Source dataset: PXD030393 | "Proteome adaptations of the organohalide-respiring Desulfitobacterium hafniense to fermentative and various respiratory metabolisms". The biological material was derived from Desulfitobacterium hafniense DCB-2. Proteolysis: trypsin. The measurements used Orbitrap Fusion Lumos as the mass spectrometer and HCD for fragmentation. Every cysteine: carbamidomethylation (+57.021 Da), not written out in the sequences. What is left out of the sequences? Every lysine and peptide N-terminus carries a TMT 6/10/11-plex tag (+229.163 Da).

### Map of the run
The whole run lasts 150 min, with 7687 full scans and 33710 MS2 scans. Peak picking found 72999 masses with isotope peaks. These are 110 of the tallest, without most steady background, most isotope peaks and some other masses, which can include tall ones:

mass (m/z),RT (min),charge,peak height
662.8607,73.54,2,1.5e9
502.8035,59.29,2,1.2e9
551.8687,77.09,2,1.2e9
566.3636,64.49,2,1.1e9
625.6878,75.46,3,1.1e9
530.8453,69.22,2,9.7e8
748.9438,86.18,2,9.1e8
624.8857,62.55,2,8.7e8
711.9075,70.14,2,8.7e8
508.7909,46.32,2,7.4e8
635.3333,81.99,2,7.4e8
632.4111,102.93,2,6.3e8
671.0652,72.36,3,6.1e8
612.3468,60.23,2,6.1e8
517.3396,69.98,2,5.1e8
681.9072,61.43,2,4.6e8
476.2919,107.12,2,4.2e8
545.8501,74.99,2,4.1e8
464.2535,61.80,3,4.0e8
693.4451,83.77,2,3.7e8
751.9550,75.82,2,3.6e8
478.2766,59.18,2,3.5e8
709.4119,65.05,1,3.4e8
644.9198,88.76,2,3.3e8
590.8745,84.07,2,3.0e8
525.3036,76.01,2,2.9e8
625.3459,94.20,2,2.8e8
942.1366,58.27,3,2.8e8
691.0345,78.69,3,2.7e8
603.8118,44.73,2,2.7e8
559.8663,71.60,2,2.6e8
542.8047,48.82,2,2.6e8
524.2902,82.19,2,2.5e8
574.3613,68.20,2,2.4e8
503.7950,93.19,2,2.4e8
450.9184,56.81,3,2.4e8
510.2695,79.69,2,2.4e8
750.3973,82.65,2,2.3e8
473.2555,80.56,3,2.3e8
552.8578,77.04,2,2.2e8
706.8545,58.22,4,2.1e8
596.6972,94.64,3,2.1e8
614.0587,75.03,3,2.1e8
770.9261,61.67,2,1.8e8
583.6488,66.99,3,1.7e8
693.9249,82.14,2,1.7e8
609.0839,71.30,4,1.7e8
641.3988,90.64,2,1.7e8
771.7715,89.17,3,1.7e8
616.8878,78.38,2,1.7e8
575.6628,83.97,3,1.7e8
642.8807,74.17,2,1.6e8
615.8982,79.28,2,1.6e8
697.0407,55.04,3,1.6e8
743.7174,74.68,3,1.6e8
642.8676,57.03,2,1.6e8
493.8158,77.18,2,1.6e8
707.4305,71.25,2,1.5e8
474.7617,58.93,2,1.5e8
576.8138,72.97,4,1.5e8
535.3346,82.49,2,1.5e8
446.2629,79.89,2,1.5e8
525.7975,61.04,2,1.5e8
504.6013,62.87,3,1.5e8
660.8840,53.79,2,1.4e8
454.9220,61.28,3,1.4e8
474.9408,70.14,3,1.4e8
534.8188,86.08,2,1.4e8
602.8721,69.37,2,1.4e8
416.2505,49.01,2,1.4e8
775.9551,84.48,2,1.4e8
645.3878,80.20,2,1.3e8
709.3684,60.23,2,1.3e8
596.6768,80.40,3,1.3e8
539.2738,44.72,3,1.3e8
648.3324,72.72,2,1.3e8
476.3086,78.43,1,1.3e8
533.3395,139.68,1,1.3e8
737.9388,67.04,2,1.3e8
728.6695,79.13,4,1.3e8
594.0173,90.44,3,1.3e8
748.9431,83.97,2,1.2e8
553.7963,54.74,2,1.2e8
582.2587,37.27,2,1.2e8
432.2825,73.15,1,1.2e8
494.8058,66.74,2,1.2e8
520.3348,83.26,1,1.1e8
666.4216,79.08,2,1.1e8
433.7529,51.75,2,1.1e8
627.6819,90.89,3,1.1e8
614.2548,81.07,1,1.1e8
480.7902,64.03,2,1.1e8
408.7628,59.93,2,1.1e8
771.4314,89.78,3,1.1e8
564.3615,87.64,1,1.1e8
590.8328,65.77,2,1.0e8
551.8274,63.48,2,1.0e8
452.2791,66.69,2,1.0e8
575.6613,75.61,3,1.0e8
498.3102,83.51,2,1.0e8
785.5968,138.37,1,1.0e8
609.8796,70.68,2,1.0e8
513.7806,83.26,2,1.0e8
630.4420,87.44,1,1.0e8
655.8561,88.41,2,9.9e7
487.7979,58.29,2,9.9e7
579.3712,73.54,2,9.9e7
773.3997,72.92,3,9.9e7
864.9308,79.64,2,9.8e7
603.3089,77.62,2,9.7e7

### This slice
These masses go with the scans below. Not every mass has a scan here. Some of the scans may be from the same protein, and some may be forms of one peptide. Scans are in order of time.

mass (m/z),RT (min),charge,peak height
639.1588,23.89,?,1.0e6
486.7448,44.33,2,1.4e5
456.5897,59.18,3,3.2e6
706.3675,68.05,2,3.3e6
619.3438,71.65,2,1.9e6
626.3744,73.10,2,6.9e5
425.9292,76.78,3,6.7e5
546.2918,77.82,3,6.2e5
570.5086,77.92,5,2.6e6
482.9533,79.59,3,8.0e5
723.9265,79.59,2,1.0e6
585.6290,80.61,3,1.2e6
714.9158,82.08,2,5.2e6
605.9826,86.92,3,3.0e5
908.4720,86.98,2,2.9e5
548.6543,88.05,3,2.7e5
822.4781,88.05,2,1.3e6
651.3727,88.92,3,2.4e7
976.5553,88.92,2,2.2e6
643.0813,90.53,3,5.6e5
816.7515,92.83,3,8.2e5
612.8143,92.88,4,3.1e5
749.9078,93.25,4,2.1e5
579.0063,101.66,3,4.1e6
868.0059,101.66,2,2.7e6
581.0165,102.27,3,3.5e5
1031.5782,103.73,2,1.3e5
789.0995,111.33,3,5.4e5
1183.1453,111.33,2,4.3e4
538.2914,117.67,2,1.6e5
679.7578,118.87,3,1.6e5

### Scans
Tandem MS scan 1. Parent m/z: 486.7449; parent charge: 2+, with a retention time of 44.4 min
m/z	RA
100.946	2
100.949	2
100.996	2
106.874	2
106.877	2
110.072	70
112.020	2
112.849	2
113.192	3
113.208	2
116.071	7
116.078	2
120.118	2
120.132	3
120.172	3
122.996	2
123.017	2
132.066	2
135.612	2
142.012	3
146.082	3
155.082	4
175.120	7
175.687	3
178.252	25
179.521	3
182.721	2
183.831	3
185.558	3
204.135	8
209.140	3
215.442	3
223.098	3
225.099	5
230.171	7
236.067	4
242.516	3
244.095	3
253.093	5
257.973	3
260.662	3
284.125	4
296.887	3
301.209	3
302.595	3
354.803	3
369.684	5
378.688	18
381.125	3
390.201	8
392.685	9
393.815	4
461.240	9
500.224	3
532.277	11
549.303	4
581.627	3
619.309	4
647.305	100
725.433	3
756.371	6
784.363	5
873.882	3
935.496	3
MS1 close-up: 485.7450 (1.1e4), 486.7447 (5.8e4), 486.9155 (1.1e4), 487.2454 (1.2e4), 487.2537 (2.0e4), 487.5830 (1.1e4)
Peak annotations:
390.20,b(1)
461.24,b(2)
532.28,b(3)
647.31,b(4)
784.36,b(5)
392.69,b(5)^2
619.31,a(4)
756.37,a(5)
225.10,int. DH-CO
253.09,int. DH
110.07,imm(H)
230.17,tag ion
Ranking:
1. CAADHVA - 0.70
2. something else - 0.30
From: Ribonuclease Y (rny, Q24W62), if the peptide is right

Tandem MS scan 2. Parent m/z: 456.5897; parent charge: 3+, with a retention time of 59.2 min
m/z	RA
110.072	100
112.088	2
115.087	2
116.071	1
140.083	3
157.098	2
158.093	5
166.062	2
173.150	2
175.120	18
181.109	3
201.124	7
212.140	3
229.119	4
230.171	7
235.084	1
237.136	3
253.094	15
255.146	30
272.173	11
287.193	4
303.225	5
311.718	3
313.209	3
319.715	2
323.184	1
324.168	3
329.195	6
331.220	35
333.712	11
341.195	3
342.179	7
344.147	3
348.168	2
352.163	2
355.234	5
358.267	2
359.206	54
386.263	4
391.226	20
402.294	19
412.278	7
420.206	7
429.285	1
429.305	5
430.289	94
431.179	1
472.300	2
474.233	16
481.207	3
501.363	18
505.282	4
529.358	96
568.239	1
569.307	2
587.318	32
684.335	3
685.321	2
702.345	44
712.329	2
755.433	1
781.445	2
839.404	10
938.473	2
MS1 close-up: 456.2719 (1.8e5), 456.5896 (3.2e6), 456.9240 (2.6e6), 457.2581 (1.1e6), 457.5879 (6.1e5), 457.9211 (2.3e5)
Peak annotations:
175.12,y(1)
272.17,y(2)
359.21,y(3)
474.23,y(4)
587.32,y(5)
702.35,y(6)
839.40,y(7)
420.21,y(7)^2
938.47,y(8)
331.22,b(1)
430.29,b(2)
529.36,b(3)
333.71,b(4)^2
781.45,b(5)
391.23,b(5)^2
505.28,b(7)^2
158.09,y(1)-NH3
255.15,y(2)-NH3
341.20,y(3)-H2O
342.18,y(3)-NH3
569.31,y(5)-H2O
684.34,y(6)-H2O
685.32,y(6)-NH3
412.28,b(2)-H2O
303.23,a(1)
402.29,a(2)
501.36,a(3)
201.12,int. DL-CO
229.12,int. DL
237.14,int. VH
253.09,int. HD
344.15,int. DLD
352.16,int. VHD
431.18,int. DLDS
481.21,int. HDLD
110.07,imm(H)
112.09,imm(R-NH3)
230.17,tag ion
Ranking:
1. TVVHDLDSPR - 0.99
From: ATP-dependent endonuclease of the OLD family-like protein (Dhaf_4449, B8FVQ2)

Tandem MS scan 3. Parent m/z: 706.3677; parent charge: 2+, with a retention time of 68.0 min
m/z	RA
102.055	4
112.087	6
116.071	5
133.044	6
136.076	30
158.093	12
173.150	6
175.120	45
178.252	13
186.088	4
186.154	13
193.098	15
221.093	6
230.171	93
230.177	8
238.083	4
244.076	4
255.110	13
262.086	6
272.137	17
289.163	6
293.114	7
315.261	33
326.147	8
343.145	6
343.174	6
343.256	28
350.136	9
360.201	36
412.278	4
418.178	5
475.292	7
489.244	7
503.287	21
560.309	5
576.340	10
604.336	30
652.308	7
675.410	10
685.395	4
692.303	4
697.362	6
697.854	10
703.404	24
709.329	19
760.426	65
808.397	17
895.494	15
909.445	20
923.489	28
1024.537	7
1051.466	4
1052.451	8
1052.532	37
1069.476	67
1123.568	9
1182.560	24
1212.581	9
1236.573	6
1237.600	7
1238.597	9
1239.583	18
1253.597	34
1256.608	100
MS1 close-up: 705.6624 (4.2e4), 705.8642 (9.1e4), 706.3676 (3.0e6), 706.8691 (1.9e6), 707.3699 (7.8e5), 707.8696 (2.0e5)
Peak annotations:
175.12,y(1)
289.16,y(2)
360.20,y(3)
489.24,y(4)
652.31,y(5)
709.33,y(6)
808.40,y(7)
909.45,y(8)
1069.48,y(9)
343.26,b(1)
503.29,b(2)
604.34,b(3)
703.40,b(4)
760.43,b(5)
923.49,b(6)
1052.53,b(7)
1123.57,b(8)
158.09,y(1)-NH3
272.14,y(2)-NH3
343.17,y(3)-NH3
692.30,y(6)-NH3
1051.47,y(9)-H2O
1052.45,y(9)-NH3
685.40,b(4)-H2O
315.26,a(1)
475.29,a(2)
576.34,a(3)
675.41,a(4)
895.49,a(6)
1024.54,a(7)
697.36,p-H2O^2
697.85,p-NH3^2
186.09,int. AN
193.10,int. GY-CO
221.09,int. GY
244.08,int. CT-H2O
262.09,int. CT
293.11,int. YE
350.14,int. GYE
418.18,int. CTVG
102.06,imm(E)
112.09,imm(R-NH3)
133.04,imm(C(cam))
136.08,imm(Y)
230.17,tag ion
Ranking:
1. ICTVGYEANR - 0.99
From: CO dehydrogenase/acetyl-CoA synthase delta subunit, TIM barrel (Dhaf_2793, B8FX98)

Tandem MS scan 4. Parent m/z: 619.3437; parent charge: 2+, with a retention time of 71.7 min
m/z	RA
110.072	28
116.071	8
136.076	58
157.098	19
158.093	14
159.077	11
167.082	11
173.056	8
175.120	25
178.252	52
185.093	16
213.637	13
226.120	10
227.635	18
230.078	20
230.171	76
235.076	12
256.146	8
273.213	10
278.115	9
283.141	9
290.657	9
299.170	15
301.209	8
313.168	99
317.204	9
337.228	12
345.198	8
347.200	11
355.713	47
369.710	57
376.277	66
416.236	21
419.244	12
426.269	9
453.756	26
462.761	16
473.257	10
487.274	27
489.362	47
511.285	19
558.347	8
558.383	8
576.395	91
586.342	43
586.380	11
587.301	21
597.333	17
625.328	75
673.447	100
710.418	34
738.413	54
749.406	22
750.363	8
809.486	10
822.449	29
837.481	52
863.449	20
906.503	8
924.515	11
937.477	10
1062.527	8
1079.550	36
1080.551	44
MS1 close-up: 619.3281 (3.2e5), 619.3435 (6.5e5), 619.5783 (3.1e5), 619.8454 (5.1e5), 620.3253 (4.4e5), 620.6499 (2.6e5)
Peak annotations:
175.12,y(1)
822.45,y(7)
937.48,y(8)
301.21,b(1)
416.24,b(2)
487.27,b(3)
586.34,b(4)
749.41,b(5)
863.45,b(6)
158.09,y(1)-NH3
273.21,a(1)
558.35,a(4)
136.08,imm(Y)
230.17,tag ion
Ranking:
1. ADAVYNLSR - 0.99
From: Homoserine kinase (thrB, B8FU92)

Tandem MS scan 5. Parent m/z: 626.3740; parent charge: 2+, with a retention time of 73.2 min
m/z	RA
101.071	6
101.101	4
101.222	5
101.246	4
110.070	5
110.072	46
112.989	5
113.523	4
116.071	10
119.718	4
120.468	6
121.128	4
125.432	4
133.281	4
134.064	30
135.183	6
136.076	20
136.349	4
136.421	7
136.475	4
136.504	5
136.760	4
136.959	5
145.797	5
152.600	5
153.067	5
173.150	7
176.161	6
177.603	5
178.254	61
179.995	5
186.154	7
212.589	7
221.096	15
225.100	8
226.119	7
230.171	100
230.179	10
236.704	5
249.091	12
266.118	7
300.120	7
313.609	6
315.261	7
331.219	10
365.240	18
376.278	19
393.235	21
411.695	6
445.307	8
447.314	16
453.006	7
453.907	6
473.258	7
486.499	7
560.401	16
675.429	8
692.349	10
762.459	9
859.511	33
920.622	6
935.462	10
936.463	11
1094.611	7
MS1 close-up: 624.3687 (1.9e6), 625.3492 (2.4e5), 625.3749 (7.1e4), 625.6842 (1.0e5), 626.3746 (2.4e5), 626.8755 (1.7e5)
Peak annotations:
376.28,y(1)
447.31,y(2)
560.40,y(3)
675.43,y(4)
762.46,y(5)
859.51,y(6)
393.24,b(1)
692.35,b(4)
365.24,a(1)
300.12,int. PSD
136.08,imm(Y)
230.17,tag ion
Ranking:
1. YPSDLAK - 0.99
From: AAA ATPase central domain protein (Dhaf_2759, B8FWH2)

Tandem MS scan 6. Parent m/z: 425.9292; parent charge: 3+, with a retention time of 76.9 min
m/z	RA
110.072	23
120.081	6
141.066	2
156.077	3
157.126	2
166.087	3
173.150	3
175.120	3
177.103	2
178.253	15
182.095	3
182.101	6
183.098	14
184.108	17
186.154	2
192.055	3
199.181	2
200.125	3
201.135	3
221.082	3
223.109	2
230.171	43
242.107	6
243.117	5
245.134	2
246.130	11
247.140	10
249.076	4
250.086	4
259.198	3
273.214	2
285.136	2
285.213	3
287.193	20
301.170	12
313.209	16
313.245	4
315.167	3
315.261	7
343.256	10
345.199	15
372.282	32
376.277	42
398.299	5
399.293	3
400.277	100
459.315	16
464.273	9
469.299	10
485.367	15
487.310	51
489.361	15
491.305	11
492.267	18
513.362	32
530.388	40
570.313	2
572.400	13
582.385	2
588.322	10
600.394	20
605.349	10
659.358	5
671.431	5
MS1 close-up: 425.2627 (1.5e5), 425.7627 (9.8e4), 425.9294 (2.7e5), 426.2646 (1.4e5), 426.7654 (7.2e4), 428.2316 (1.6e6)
Peak annotations:
376.28,y(1)
491.31,y(2)
605.35,y(3)
343.26,b(1)
400.28,b(2)
487.31,b(3)
600.39,b(4)
671.43,b(5)
588.32,y(3)-NH3
659.36,y(4)-NH3
469.30,b(3)-H2O
582.39,b(4)-H2O
315.26,a(1)
372.28,a(2)
459.32,a(3)
572.40,a(4)
230.17,tag ion
Ranking:
1. LGSLANDK - 0.99
From: CO dehydrogenase/acetyl-CoA synthase delta subunit, TIM barrel (Dhaf_2793, B8FX98)

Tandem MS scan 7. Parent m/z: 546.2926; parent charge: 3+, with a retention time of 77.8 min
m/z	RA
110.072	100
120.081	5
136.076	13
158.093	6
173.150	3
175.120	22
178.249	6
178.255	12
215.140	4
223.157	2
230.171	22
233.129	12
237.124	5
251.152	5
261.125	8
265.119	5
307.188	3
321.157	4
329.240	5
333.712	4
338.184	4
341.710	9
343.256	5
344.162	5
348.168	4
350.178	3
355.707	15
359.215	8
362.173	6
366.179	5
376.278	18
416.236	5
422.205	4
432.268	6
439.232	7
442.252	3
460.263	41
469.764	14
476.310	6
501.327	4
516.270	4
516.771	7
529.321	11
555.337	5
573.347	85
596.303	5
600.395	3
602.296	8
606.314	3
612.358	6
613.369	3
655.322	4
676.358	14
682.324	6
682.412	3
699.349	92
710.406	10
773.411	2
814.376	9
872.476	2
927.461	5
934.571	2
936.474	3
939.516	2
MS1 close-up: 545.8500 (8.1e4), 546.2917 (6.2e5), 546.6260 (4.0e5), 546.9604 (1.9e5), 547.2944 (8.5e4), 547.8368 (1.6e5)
Peak annotations:
175.12,y(1)
338.18,y(2)
439.23,y(3)
602.30,y(4)
699.35,y(5)
350.18,y(5)^2
814.38,y(6)
927.46,y(7)
359.22,b(1)
460.26,b(2)
573.35,b(3)
710.41,b(4)
355.71,b(4)^2
469.76,b(6)^2
158.09,y(1)-NH3
321.16,y(2)-NH3
422.21,y(3)-NH3
682.32,y(5)-NH3
442.25,b(2)-H2O
555.34,b(3)-H2O
432.27,a(2)
682.41,a(4)
215.14,int. TL
223.16,int. LH-CO
233.13,int. PY-CO
237.12,int. YT-CO
251.15,int. LH
261.13,int. PY
265.12,int. YT
344.16,int. PYT-H2O
362.17,int. PYT
366.18,int. HLD
110.07,imm(H)
136.08,imm(Y)
230.17,tag ion
Ranking:
1. ETLHLDPYTYR - 0.99
From: Uncharacterized protein (Dhaf_4104, B8FTM1)

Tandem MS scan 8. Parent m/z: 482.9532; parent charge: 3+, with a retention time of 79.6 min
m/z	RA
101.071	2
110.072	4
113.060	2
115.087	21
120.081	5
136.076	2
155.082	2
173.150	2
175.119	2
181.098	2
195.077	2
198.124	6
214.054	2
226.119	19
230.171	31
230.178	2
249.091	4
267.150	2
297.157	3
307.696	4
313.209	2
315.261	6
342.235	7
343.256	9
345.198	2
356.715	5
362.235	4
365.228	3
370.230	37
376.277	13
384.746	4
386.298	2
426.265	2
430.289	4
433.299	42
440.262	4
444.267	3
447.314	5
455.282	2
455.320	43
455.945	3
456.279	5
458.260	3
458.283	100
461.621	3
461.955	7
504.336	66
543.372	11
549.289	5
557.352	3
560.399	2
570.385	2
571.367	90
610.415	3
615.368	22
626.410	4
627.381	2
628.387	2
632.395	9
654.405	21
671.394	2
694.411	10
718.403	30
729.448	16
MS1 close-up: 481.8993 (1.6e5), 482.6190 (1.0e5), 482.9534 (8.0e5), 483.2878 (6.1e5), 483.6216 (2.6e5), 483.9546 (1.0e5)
Peak annotations:
376.28,y(1)
433.30,y(2)
504.34,y(3)
632.40,y(4)
729.45,y(5)
365.23,y(5)^2
343.26,b(1)
458.28,b(2)
571.37,b(3)
718.40,b(4)
615.37,y(4)-NH3
356.72,y(5)-NH3^2
654.41,b(4)-CH4SO
315.26,a(1)
430.29,a(2)
543.37,a(3)
461.62,p-CH4SO^3
198.12,int. PQ-CO
226.12,int. PQ
297.16,int. PQA
101.07,imm(Q)
230.17,tag ion
Ranking:
1. IDLM[Oxidation]PQAGK - 0.99
From: ATP-dependent endonuclease of the OLD family-like protein (Dhaf_4449, B8FVQ2)

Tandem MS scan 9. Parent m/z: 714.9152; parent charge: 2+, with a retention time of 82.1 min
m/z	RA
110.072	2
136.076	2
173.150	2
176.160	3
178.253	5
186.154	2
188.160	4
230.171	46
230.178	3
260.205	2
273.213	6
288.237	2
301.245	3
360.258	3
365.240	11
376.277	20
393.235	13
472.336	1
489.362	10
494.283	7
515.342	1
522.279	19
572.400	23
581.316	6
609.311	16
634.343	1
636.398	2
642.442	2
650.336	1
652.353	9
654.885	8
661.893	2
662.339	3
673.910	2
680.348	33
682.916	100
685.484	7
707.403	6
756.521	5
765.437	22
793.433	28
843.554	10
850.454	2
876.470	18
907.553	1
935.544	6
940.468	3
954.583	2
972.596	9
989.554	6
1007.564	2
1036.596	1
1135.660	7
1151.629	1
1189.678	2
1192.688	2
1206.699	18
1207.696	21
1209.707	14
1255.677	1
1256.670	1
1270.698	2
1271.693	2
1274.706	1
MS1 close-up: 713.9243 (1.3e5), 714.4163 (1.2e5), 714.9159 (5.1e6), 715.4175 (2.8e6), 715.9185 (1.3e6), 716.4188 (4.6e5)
Peak annotations:
376.28,y(1)
489.36,y(2)
636.40,y(3)
907.55,y(6)
1036.60,y(7)
393.24,b(1)
522.28,b(2)
609.31,b(3)
680.35,b(4)
793.43,b(5)
940.47,b(6)
472.34,y(2)-NH3
572.40,y(3)-CH4SO
685.48,y(4)-CH4SO
756.52,y(5)-CH4SO
843.55,y(6)-CH4SO
972.60,y(7)-CH4SO
662.34,b(4)-H2O
876.47,b(6)-CH4SO
989.55,b(7)-CH4SO
365.24,a(1)
494.28,a(2)
581.32,a(3)
652.35,a(4)
765.44,a(5)
682.92,p-CH4SO^2
136.08,imm(Y)
230.17,tag ion
Ranking:
1. YESAIM[Oxidation]IK - 0.99
From: Ribonuclease Y (rny, Q24W62)

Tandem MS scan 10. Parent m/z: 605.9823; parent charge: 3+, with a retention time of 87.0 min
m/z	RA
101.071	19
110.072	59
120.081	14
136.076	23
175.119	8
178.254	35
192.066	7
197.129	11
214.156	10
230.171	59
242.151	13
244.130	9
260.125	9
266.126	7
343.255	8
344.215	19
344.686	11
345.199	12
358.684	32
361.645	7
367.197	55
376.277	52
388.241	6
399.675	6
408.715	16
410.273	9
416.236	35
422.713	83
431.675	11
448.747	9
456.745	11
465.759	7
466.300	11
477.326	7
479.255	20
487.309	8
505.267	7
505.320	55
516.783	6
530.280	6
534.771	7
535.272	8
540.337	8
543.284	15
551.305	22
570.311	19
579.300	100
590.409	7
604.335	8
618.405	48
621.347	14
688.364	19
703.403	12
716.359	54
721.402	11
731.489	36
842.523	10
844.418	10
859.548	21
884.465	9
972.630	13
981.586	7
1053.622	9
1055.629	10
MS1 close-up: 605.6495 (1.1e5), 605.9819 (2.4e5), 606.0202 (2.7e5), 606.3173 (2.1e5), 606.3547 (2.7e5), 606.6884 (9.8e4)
Peak annotations:
175.12,y(1)
721.40,y(6)
884.47,y(7)
344.22,b(1)
570.31,b(3)
101.07,imm(Q)
120.08,imm(F)
136.08,imm(Y)
230.17,tag ion
Ranking:
1. NPEFSQYAQIYAR - 0.90
From: Radical SAM domain protein (Dhaf_2925, B8FYM5)

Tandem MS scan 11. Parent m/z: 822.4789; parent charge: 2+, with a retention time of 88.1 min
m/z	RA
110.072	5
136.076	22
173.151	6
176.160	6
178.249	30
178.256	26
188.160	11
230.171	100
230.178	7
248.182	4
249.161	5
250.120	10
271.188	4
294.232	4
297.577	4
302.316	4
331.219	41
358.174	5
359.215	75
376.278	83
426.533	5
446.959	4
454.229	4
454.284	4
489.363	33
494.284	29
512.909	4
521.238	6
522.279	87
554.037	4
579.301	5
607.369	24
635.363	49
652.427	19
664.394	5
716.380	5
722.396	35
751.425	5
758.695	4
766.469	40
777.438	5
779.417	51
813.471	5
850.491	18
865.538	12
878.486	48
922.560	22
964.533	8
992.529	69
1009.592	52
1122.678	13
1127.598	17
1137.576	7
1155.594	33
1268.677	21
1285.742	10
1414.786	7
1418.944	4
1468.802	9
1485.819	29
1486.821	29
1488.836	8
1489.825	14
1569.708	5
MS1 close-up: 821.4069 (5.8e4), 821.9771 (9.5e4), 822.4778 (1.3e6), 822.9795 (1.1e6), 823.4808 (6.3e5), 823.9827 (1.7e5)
Peak annotations:
376.28,y(1)
489.36,y(2)
652.43,y(3)
766.47,y(4)
865.54,y(5)
922.56,y(6)
1009.59,y(7)
1122.68,y(8)
1285.74,y(9)
359.22,b(1)
522.28,b(2)
635.36,b(3)
722.40,b(4)
779.42,b(5)
878.49,b(6)
992.53,b(7)
1155.59,b(8)
1268.68,b(9)
1137.58,b(8)-H2O
331.22,a(1)
494.28,a(2)
607.37,a(3)
751.43,a(5)
850.49,a(6)
964.53,a(7)
1127.60,a(8)
813.47,p-H2O^2
358.17,int. SGVN
136.08,imm(Y)
230.17,tag ion
Ranking:
1. EYISGVNYIK - 0.99
From: DUF4446 domain-containing protein (Dhaf_4951, B8G0K7)

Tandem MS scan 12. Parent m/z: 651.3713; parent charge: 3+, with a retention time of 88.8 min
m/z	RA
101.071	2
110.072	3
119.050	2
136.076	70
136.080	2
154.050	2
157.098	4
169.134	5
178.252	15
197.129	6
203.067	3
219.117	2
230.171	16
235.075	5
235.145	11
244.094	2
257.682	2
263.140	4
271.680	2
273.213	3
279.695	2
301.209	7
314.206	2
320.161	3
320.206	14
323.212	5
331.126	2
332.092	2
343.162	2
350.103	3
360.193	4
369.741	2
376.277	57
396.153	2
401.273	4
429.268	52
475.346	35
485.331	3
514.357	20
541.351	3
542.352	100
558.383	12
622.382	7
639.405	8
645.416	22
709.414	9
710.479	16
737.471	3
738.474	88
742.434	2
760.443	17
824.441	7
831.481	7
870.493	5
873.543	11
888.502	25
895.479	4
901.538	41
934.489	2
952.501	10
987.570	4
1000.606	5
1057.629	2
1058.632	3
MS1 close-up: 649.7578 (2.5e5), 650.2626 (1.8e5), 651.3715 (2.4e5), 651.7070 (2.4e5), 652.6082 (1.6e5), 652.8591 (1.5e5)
Peak annotations:
376.28,y(1)
475.35,y(2)
622.38,y(3)
709.41,y(4)
824.44,y(5)
895.48,y(6)
952.50,y(7)
301.21,b(1)
429.27,b(2)
542.35,b(3)
639.41,b(4)
738.47,b(5)
901.54,b(6)
1000.61,b(7)
1057.63,b(8)
558.38,y(3)-CH4SO
645.42,y(4)-CH4SO
760.44,y(5)-CH4SO
831.48,y(6)-CH4SO
888.50,y(7)-CH4SO
934.49,y(7)-H2O
987.57,y(8)-CH4SO
273.21,a(1)
401.27,a(2)
514.36,a(3)
710.48,a(5)
873.54,a(6)
157.10,int. VG
169.13,int. PV-CO
197.13,int. PV
203.07,int. DS
235.08,int. SM[Oxidation]
235.15,int. VY-CO
244.09,int. GAD
263.14,int. VY
320.16,int. YVG
331.13,int. GADS
332.09,int. DSM[Oxidation]-H2O
343.16,int. VGAD
350.10,int. DSM[Oxidation]
360.19,int. PVY
101.07,imm(Q)
136.08,imm(Y)
230.17,tag ion
Ranking:
1. AQIPVYVGADSM[Oxidation]VK - 0.99
From: ABC transporter substrate-binding protein (Dhaf_4553, B8FWQ6)

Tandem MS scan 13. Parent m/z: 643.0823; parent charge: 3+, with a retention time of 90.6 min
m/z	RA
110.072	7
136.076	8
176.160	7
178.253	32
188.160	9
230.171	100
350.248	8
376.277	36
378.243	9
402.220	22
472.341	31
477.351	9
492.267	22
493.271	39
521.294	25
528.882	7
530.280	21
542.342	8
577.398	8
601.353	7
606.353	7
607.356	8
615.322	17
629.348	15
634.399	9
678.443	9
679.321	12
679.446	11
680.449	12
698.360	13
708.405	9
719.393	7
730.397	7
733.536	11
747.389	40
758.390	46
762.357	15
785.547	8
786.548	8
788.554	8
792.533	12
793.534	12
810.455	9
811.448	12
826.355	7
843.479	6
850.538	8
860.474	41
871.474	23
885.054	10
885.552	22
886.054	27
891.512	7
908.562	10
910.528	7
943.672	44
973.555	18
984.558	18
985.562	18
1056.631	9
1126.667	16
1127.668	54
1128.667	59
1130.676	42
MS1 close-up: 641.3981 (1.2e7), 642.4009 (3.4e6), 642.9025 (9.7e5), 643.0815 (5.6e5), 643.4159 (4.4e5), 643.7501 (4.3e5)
Peak annotations:
376.28,y(1)
733.54,y(2)
943.67,y(4)
472.34,y(4)^2
528.88,y(5)^2
402.22,b(2)
530.28,b(3)
629.35,b(4)
758.39,b(5)
871.47,b(6)
984.56,b(7)
601.35,a(4)
730.40,a(5)
843.48,a(6)
230.17,tag ion
985.56,b(7) 13C
Ranking:
1. GDQVELLPIKK - 0.99
From: Sporulation protein YtfJ (Dhaf_0908, B8FY84)

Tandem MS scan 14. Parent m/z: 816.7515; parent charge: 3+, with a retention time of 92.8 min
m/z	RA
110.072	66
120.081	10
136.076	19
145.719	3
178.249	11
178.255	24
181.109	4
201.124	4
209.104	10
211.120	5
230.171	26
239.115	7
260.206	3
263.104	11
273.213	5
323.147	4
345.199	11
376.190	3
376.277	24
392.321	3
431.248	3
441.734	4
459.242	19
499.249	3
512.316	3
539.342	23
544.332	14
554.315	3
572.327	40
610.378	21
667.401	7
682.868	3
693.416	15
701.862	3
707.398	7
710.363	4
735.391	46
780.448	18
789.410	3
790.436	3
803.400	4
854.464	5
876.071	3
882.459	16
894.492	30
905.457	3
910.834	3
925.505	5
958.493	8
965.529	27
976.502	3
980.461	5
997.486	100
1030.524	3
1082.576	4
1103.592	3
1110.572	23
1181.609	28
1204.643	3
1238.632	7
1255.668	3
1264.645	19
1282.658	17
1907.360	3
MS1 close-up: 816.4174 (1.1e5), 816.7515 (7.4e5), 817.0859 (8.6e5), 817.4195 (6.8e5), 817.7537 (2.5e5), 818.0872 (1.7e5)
Peak annotations:
376.28,y(1)
539.34,y(2)
610.38,y(3)
958.49,y(6)
345.20,b(1)
459.24,b(2)
572.33,b(3)
735.39,b(4)
882.46,b(5)
997.49,b(6)
1110.57,b(7)
1181.61,b(8)
1282.66,b(9)
710.36,b(10)^2
693.42,y(4)-CH4SO
780.45,y(5)-CH4SO
894.49,y(6)-CH4SO
965.53,y(7)-CH4SO
554.32,b(3)-H2O
980.46,b(6)-NH3
1264.65,b(9)-H2O
431.25,a(2)
544.33,a(3)
707.40,a(4)
854.46,a(5)
1082.58,a(7)
181.11,int. HA-CO
209.10,int. HA
211.12,int. TH-CO
239.12,int. TH
263.10,int. FD
323.15,int. HAN
376.19,int. FDL
110.07,imm(H)
120.08,imm(F)
136.08,imm(Y)
230.17,tag ion
Ranking:
1. DNLYFDLATHANSM[Oxidation]AYK - 0.99
From: Threonine aldolase (Dhaf_1081, B8FZR7)

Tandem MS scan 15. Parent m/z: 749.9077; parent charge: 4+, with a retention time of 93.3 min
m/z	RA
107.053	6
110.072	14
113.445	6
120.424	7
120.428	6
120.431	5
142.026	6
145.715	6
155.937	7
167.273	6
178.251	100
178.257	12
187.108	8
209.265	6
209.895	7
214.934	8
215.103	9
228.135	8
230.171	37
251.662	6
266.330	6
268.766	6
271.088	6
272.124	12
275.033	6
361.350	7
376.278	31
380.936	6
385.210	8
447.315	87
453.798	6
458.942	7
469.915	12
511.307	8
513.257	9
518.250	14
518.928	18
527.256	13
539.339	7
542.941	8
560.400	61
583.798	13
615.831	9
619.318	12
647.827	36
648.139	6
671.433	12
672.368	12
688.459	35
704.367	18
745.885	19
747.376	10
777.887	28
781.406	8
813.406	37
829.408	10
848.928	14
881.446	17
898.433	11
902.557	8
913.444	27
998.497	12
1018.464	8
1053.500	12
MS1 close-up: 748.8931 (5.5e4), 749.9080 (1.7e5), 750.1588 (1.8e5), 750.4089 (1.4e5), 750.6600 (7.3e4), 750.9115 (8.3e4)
Peak annotations:
376.28,y(1)
447.32,y(2)
560.40,y(3)
688.46,y(4)
902.56,y(6)
829.41,b(5)
1053.50,b(7)
527.26,b(7)^2
583.80,b(8)^2
619.32,b(9)^2
647.83,b(10)^2
704.37,b(11)^2
469.92,b(11)^3
777.89,b(12)^2
518.93,b(12)^3
813.41,b(13)^2
848.93,b(14)^2
913.44,b(15)^2
998.50,b(17)^2
671.43,y(4)-NH3
898.43,b(6)-H2O
518.25,b(7)-H2O^2
187.11,int. VS
215.10,int. VD
228.14,int. VQ
272.12,int. AAE
385.21,int. AAEL
110.07,imm(H)
230.17,tag ion
Ranking:
1. HSM[Oxidation]EVSHLAGLM[Oxidation]AAELGVDVQLAK - 0.99
From: Ribonuclease Y (rny, Q24W62)

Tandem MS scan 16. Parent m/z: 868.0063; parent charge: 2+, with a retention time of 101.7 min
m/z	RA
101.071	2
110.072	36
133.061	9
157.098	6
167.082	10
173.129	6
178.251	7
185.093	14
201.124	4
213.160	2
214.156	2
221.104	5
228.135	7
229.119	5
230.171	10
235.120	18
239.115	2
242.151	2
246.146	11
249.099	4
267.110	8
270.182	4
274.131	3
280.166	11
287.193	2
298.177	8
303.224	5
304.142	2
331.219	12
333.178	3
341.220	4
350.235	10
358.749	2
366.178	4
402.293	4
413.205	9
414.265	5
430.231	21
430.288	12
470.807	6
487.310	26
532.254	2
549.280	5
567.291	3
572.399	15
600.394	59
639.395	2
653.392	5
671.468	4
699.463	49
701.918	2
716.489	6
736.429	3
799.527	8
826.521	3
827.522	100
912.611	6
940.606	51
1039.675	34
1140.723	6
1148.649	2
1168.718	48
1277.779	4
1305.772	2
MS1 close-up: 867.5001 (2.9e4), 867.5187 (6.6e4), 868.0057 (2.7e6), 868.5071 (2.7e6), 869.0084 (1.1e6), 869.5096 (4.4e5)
Peak annotations:
133.06,y(1)
246.15,y(2)
333.18,y(3)
430.23,y(4)
567.29,y(5)
331.22,b(1)
430.29,b(2)
487.31,b(3)
600.39,b(4)
699.46,b(5)
827.52,b(6)
940.61,b(7)
1039.68,b(8)
1168.72,b(9)
1305.77,b(10)
653.39,b(10)^2
701.92,b(11)^2
228.14,y(2)-H2O
229.12,y(2)-NH3
413.21,y(4)-NH3
549.28,y(5)-H2O
736.43,b(12)-H2O^2
303.22,a(1)
402.29,a(2)
572.40,a(4)
671.47,a(5)
799.53,a(6)
912.61,a(7)
1140.72,a(9)
1277.78,a(10)
157.10,int. VG
167.08,int. PS-H2O
173.13,int. SL-CO
185.09,int. PS
201.12,int. SL
213.16,int. IV
214.16,int. QI-CO
235.12,int. HP
239.12,int. EH-CO
242.15,int. QI
249.10,int. EH-H2O
267.11,int. EH
270.18,int. VGI
280.17,int. PSL-H2O
298.18,int. PSL
341.22,int. IVQ
366.18,int. VEH
101.07,imm(Q)
110.07,imm(H)
230.17,tag ion
Ranking:
1. TVGIVQIVEHPSLN - 0.99
From: ABC transporter substrate-binding protein (Dhaf_4553, B8FWQ6)

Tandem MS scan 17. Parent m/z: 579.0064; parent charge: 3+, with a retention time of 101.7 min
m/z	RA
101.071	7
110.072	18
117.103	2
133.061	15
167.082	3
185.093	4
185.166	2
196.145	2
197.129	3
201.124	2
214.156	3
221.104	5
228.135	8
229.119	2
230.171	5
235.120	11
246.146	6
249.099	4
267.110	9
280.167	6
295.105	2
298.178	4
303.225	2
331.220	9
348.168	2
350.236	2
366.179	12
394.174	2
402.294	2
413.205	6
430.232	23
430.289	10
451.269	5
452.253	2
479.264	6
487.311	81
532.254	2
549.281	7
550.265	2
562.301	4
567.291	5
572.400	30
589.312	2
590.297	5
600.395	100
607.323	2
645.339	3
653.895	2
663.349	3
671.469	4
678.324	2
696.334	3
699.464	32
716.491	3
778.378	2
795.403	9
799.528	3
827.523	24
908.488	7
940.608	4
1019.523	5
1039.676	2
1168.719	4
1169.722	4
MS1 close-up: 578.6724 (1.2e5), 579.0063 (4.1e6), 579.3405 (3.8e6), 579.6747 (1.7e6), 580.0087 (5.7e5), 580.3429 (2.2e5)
Same neutral mass as scan 16, at another charge and at about the same time. The peaks in common include scan 16's b(6), b(7), b(8), b(9), y(1), y(2), y(4) and y(5).
Peak annotations:
133.06,y(1)
246.15,y(2)
430.23,y(4)
567.29,y(5)
696.33,y(6)
795.40,y(7)
908.49,y(8)
331.22,b(1)
430.29,b(2)
487.31,b(3)
600.40,b(4)
699.46,b(5)
827.52,b(6)
940.61,b(7)
1039.68,b(8)
1168.72,b(9)
228.14,y(2)-H2O
229.12,y(2)-NH3
413.21,y(4)-NH3
549.28,y(5)-H2O
550.27,y(5)-NH3
678.32,y(6)-H2O
778.38,y(7)-NH3
1019.52,y(9)-NH3
303.23,a(1)
402.29,a(2)
572.40,a(4)
671.47,a(5)
799.53,a(6)
167.08,int. PS-H2O
185.09,int. PS
201.12,int. SL
235.12,int. HP
249.10,int. EH-H2O
267.11,int. EH
280.17,int. PSL-H2O
298.18,int. PSL
348.17,int. VEH-H2O
366.18,int. VEH
479.26,int. IVEH
101.07,imm(Q)
110.07,imm(H)
230.17,tag ion
1169.72,b(9) 13C
Ranking:
1. TVGIVQIVEHPSLN - 0.99
From: ABC transporter substrate-binding protein (Dhaf_4553, B8FWQ6)

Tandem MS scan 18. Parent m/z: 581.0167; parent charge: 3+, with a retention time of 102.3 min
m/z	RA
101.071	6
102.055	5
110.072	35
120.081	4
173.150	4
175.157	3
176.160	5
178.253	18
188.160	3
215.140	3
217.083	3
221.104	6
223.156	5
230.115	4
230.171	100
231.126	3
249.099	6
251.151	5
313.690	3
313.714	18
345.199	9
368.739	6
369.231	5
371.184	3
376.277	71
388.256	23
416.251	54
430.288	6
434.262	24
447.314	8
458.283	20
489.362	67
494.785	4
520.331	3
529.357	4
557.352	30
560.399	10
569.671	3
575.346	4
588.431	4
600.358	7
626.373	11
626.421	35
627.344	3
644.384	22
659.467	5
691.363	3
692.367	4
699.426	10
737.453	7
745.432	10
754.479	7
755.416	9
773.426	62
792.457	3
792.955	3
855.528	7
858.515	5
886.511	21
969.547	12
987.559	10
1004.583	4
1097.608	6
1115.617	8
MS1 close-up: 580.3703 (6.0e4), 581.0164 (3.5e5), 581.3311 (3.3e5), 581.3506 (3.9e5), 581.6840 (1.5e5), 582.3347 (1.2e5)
Peak annotations:
376.28,y(1)
489.36,y(2)
626.42,y(3)
313.71,y(3)^2
754.48,y(4)
855.53,y(5)
345.20,b(1)
458.28,b(2)
557.35,b(3)
644.38,b(4)
773.43,b(5)
886.51,b(6)
987.56,b(7)
1115.62,b(8)
737.45,y(4)-NH3
369.23,y(4)-NH3^2
626.37,b(4)-H2O
755.42,b(5)-H2O
969.55,b(7)-H2O
1097.61,b(8)-H2O
430.29,a(2)
529.36,a(3)
745.43,a(5)
858.52,a(6)
575.35,p-NH3^3
215.14,int. LT
217.08,int. SE
223.16,int. HL-CO
230.12,int. TQ
251.15,int. HL
101.07,imm(Q)
102.06,imm(E)
110.07,imm(H)
230.17,tag ion
Ranking:
1. DLVSELTQHLK - 0.99
From: Radical SAM domain protein (Dhaf_2925, B8FYM5)
Probably mixed in: EIQVPISSAVLK (3+, m/z 581.37): y(3) 588.43, b(3) 600.36, y(4) 659.47, b(4) 699.43

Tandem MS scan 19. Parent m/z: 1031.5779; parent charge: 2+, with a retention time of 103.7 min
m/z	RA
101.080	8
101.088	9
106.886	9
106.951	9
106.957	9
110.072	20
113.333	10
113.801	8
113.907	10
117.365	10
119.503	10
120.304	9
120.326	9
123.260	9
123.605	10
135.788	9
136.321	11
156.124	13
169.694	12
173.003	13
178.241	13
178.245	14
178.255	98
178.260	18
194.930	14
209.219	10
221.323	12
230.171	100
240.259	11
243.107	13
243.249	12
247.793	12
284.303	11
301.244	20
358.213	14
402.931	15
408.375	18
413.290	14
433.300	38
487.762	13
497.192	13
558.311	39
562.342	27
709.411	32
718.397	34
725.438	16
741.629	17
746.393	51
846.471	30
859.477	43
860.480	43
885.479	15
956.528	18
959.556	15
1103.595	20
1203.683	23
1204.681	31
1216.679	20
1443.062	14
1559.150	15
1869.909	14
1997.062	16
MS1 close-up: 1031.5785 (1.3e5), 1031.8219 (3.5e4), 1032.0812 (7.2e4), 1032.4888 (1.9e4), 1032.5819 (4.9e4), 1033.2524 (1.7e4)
Peak annotations:
433.30,y(2)
562.34,y(3)
709.41,y(4)
846.47,y(5)
959.56,y(6)
1203.68,y(8)
558.31,b(4)
746.39,b(6)
859.48,b(7)
956.53,b(8)
1103.60,b(9)
1216.68,b(10)
301.24,a(1)
718.40,a(6)
358.21,int. LPF
110.07,imm(H)
230.17,tag ion
860.48,b(7) 13C
1204.68,y(8) 13C
Ranking:
1. VGGDSTLPFLHFEGK - 0.99
From: CO dehydrogenase/acetyl-CoA synthase delta subunit, TIM barrel (Dhaf_2793, B8FX98)

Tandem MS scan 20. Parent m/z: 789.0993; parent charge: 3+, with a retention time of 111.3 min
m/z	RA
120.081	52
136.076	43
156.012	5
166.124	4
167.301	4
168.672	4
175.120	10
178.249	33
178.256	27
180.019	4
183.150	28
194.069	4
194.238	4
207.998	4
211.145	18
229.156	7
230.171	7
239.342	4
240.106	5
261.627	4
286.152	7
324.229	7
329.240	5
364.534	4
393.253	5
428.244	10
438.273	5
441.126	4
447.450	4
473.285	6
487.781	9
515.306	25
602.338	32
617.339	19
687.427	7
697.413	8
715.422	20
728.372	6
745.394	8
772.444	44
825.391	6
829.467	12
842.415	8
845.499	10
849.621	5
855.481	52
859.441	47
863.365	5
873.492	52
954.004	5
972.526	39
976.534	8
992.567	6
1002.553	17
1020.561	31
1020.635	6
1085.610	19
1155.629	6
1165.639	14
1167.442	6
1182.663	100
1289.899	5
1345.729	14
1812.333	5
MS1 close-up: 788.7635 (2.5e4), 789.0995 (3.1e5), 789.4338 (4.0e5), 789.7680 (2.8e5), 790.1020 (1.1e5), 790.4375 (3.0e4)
Peak annotations:
175.12,y(1)
473.29,y(4)
617.34,y(6)
745.39,y(7)
859.44,y(8)
972.53,y(9)
1085.61,y(10)
1182.66,y(11)
1345.73,y(12)
329.24,b(1)
515.31,b(3)
602.34,b(4)
715.42,b(5)
772.44,b(6)
873.49,b(7)
1020.56,b(8)
286.15,y(2)-NH3
728.37,y(7)-NH3
842.42,y(8)-NH3
1165.64,y(11)-NH3
697.41,b(5)-H2O
855.48,b(7)-H2O
1002.55,b(8)-H2O
687.43,a(5)
845.50,a(7)
992.57,a(8)
183.15,int. PL-CO
211.15,int. PL
324.23,int. PLI
438.27,int. PLIN
120.08,imm(F)
136.08,imm(Y)
230.17,tag ion
Ranking:
1. VADSLGTFYPLINQGSGLQR - 0.99
From: ATP-dependent endonuclease of the OLD family-like protein (Dhaf_4449, B8FVQ2)

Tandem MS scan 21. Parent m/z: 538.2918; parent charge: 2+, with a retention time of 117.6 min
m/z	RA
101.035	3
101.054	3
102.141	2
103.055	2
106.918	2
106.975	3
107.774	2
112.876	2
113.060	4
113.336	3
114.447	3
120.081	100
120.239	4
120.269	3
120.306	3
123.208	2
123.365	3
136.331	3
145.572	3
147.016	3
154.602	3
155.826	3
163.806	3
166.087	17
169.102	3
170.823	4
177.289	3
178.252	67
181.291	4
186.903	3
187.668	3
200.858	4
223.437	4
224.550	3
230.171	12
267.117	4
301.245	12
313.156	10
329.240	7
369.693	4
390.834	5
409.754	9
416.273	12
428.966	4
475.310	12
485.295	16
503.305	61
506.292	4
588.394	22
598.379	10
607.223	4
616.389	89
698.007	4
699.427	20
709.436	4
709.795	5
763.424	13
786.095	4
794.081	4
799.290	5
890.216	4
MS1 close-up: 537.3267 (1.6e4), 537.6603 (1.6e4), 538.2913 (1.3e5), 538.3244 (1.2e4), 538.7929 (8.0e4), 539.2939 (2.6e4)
Peak annotations:
166.09,y(1)
313.16,y(2)
329.24,b(1)
416.27,b(2)
503.31,b(3)
616.39,b(4)
763.42,b(5)
485.30,b(3)-H2O
598.38,b(4)-H2O
699.43,b(5)-CH4SO
301.25,a(1)
475.31,a(3)
588.39,a(4)
506.29,p-CH4SO^2
120.08,imm(F)
230.17,tag ion
Ranking:
1. VSSLM[Oxidation]FF - 0.99
From: Radical SAM domain protein (Dhaf_2925, B8FYM5)

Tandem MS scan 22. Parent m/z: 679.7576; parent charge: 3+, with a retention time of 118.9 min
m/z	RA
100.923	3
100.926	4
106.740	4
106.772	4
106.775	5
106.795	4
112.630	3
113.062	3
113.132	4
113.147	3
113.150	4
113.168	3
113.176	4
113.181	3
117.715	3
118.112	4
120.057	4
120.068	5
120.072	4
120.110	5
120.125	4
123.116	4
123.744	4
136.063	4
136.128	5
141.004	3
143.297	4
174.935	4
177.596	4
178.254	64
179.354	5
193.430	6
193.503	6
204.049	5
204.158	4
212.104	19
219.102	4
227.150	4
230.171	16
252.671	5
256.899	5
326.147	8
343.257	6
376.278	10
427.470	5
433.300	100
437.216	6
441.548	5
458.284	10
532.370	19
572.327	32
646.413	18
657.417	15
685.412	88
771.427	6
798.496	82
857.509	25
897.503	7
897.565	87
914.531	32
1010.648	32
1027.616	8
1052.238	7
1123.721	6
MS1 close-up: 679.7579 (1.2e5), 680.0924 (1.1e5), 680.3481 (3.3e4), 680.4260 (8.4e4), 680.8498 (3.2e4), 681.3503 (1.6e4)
Peak annotations:
376.28,y(1)
433.30,y(2)
532.37,y(3)
646.41,y(4)
857.51,y(6)
914.53,y(7)
1027.62,y(8)
343.26,b(1)
458.28,b(2)
572.33,b(3)
685.41,b(4)
798.50,b(5)
897.57,b(6)
1010.65,b(7)
897.50,y(7)-NH3
657.42,a(4)
212.10,int. PN
326.15,int. PNN
230.17,tag ion
Ranking:
1. IDNIIVLIGPNNVGK - 0.99
From: ATP-dependent endonuclease of the OLD family-like protein (Dhaf_4449, B8FVQ2)

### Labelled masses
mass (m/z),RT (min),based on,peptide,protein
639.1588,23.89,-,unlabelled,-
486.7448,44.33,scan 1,CAADHVA (uncertain),"rny, if the peptide is right"
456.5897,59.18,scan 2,TVVHDLDSPR,ATP-dependent endonuclease of the OLD family-like protein (B8FVQ2)
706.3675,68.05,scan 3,ICTVGYEANR,"CO dehydrogenase/acetyl-CoA synthase delta subunit, TIM barrel (B8FX98)"
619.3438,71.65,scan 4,ADAVYNLSR,thrB
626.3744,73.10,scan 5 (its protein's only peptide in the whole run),YPSDLAK,AAA ATPase central domain protein (B8FWH2) (rests on one peptide)
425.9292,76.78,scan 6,LGSLANDK,"CO dehydrogenase/acetyl-CoA synthase delta subunit, TIM barrel (B8FX98)"
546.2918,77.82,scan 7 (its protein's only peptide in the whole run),ETLHLDPYTYR,Uncharacterized protein (B8FTM1) (rests on one peptide)
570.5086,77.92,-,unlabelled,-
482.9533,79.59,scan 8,IDLM[Oxidation]PQAGK,ATP-dependent endonuclease of the OLD family-like protein (B8FVQ2)
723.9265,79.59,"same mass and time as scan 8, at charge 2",IDLM[Oxidation]PQAGK,ATP-dependent endonuclease of the OLD family-like protein (B8FVQ2)
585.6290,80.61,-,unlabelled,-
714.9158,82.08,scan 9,YESAIM[Oxidation]IK,rny
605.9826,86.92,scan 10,NPEFSQYAQIYAR,Radical SAM domain protein (B8FYM5)
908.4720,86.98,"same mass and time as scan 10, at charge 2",NPEFSQYAQIYAR,Radical SAM domain protein (B8FYM5)
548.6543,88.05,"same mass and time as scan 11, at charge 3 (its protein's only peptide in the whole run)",EYISGVNYIK,DUF4446 domain-containing protein (B8G0K7) (rests on one peptide)
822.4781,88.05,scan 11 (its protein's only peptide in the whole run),EYISGVNYIK,DUF4446 domain-containing protein (B8G0K7) (rests on one peptide)
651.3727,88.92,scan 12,AQIPVYVGADSM[Oxidation]VK,ABC transporter substrate-binding protein (B8FWQ6)
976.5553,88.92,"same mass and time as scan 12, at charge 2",AQIPVYVGADSM[Oxidation]VK,ABC transporter substrate-binding protein (B8FWQ6)
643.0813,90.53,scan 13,GDQVELLPIKK,Sporulation protein YtfJ (B8FY84)
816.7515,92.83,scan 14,DNLYFDLATHANSM[Oxidation]AYK,Threonine aldolase (B8FZR7)
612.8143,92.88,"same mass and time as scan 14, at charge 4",DNLYFDLATHANSM[Oxidation]AYK,Threonine aldolase (B8FZR7)
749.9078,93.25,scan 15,HSM[Oxidation]EVSHLAGLM[Oxidation]AAELGVDVQLAK,rny
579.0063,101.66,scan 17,TVGIVQIVEHPSLN,ABC transporter substrate-binding protein (B8FWQ6)
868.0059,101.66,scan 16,TVGIVQIVEHPSLN,ABC transporter substrate-binding protein (B8FWQ6)
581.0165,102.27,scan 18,DLVSELTQHLK,Radical SAM domain protein (B8FYM5)
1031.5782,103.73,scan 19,VGGDSTLPFLHFEGK,"CO dehydrogenase/acetyl-CoA synthase delta subunit, TIM barrel (B8FX98)"
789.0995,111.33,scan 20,VADSLGTFYPLINQGSGLQR,ATP-dependent endonuclease of the OLD family-like protein (B8FVQ2)
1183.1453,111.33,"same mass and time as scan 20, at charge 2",VADSLGTFYPLINQGSGLQR,ATP-dependent endonuclease of the OLD family-like protein (B8FVQ2)
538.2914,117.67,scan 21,VSSLM[Oxidation]FF,Radical SAM domain protein (B8FYM5)
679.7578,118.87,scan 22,IDNIIVLIGPNNVGK,ATP-dependent endonuclease of the OLD family-like protein (B8FVQ2)

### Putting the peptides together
- Scans 2, 8, 20 and 22: 4 peptides of ATP-dependent endonuclease of the OLD family-like protein (Dhaf_4449, B8FVQ2). These scans cover residues 23-37, 221-229, 244-263 and 440-449 of its 564 residues.
- Scans 3, 6 and 19: 3 peptides of CO dehydrogenase/acetyl-CoA synthase delta subunit, TIM barrel (Dhaf_2793, B8FX98). These scans cover residues 35-49, 236-243 and 250-259 of its 322 residues.
- Scans 9 and 15: 2 peptides of Ribonuclease Y (rny, Q24W62). These scans cover residues 173-180 and 343-366 of its 524 residues. Scan 1 may belong here too.
- Scans 10, 18 and 21: 3 peptides of Radical SAM domain protein (Dhaf_2925, B8FYM5). These scans cover residues 15-27, 123-133 and 341-347 of its 440 residues.
- Scans 12, 16 and 17: 2 peptides of ABC transporter substrate-binding protein (Dhaf_4553, B8FWQ6). These scans cover residues 35-48 and 244-257 of its 329 residues.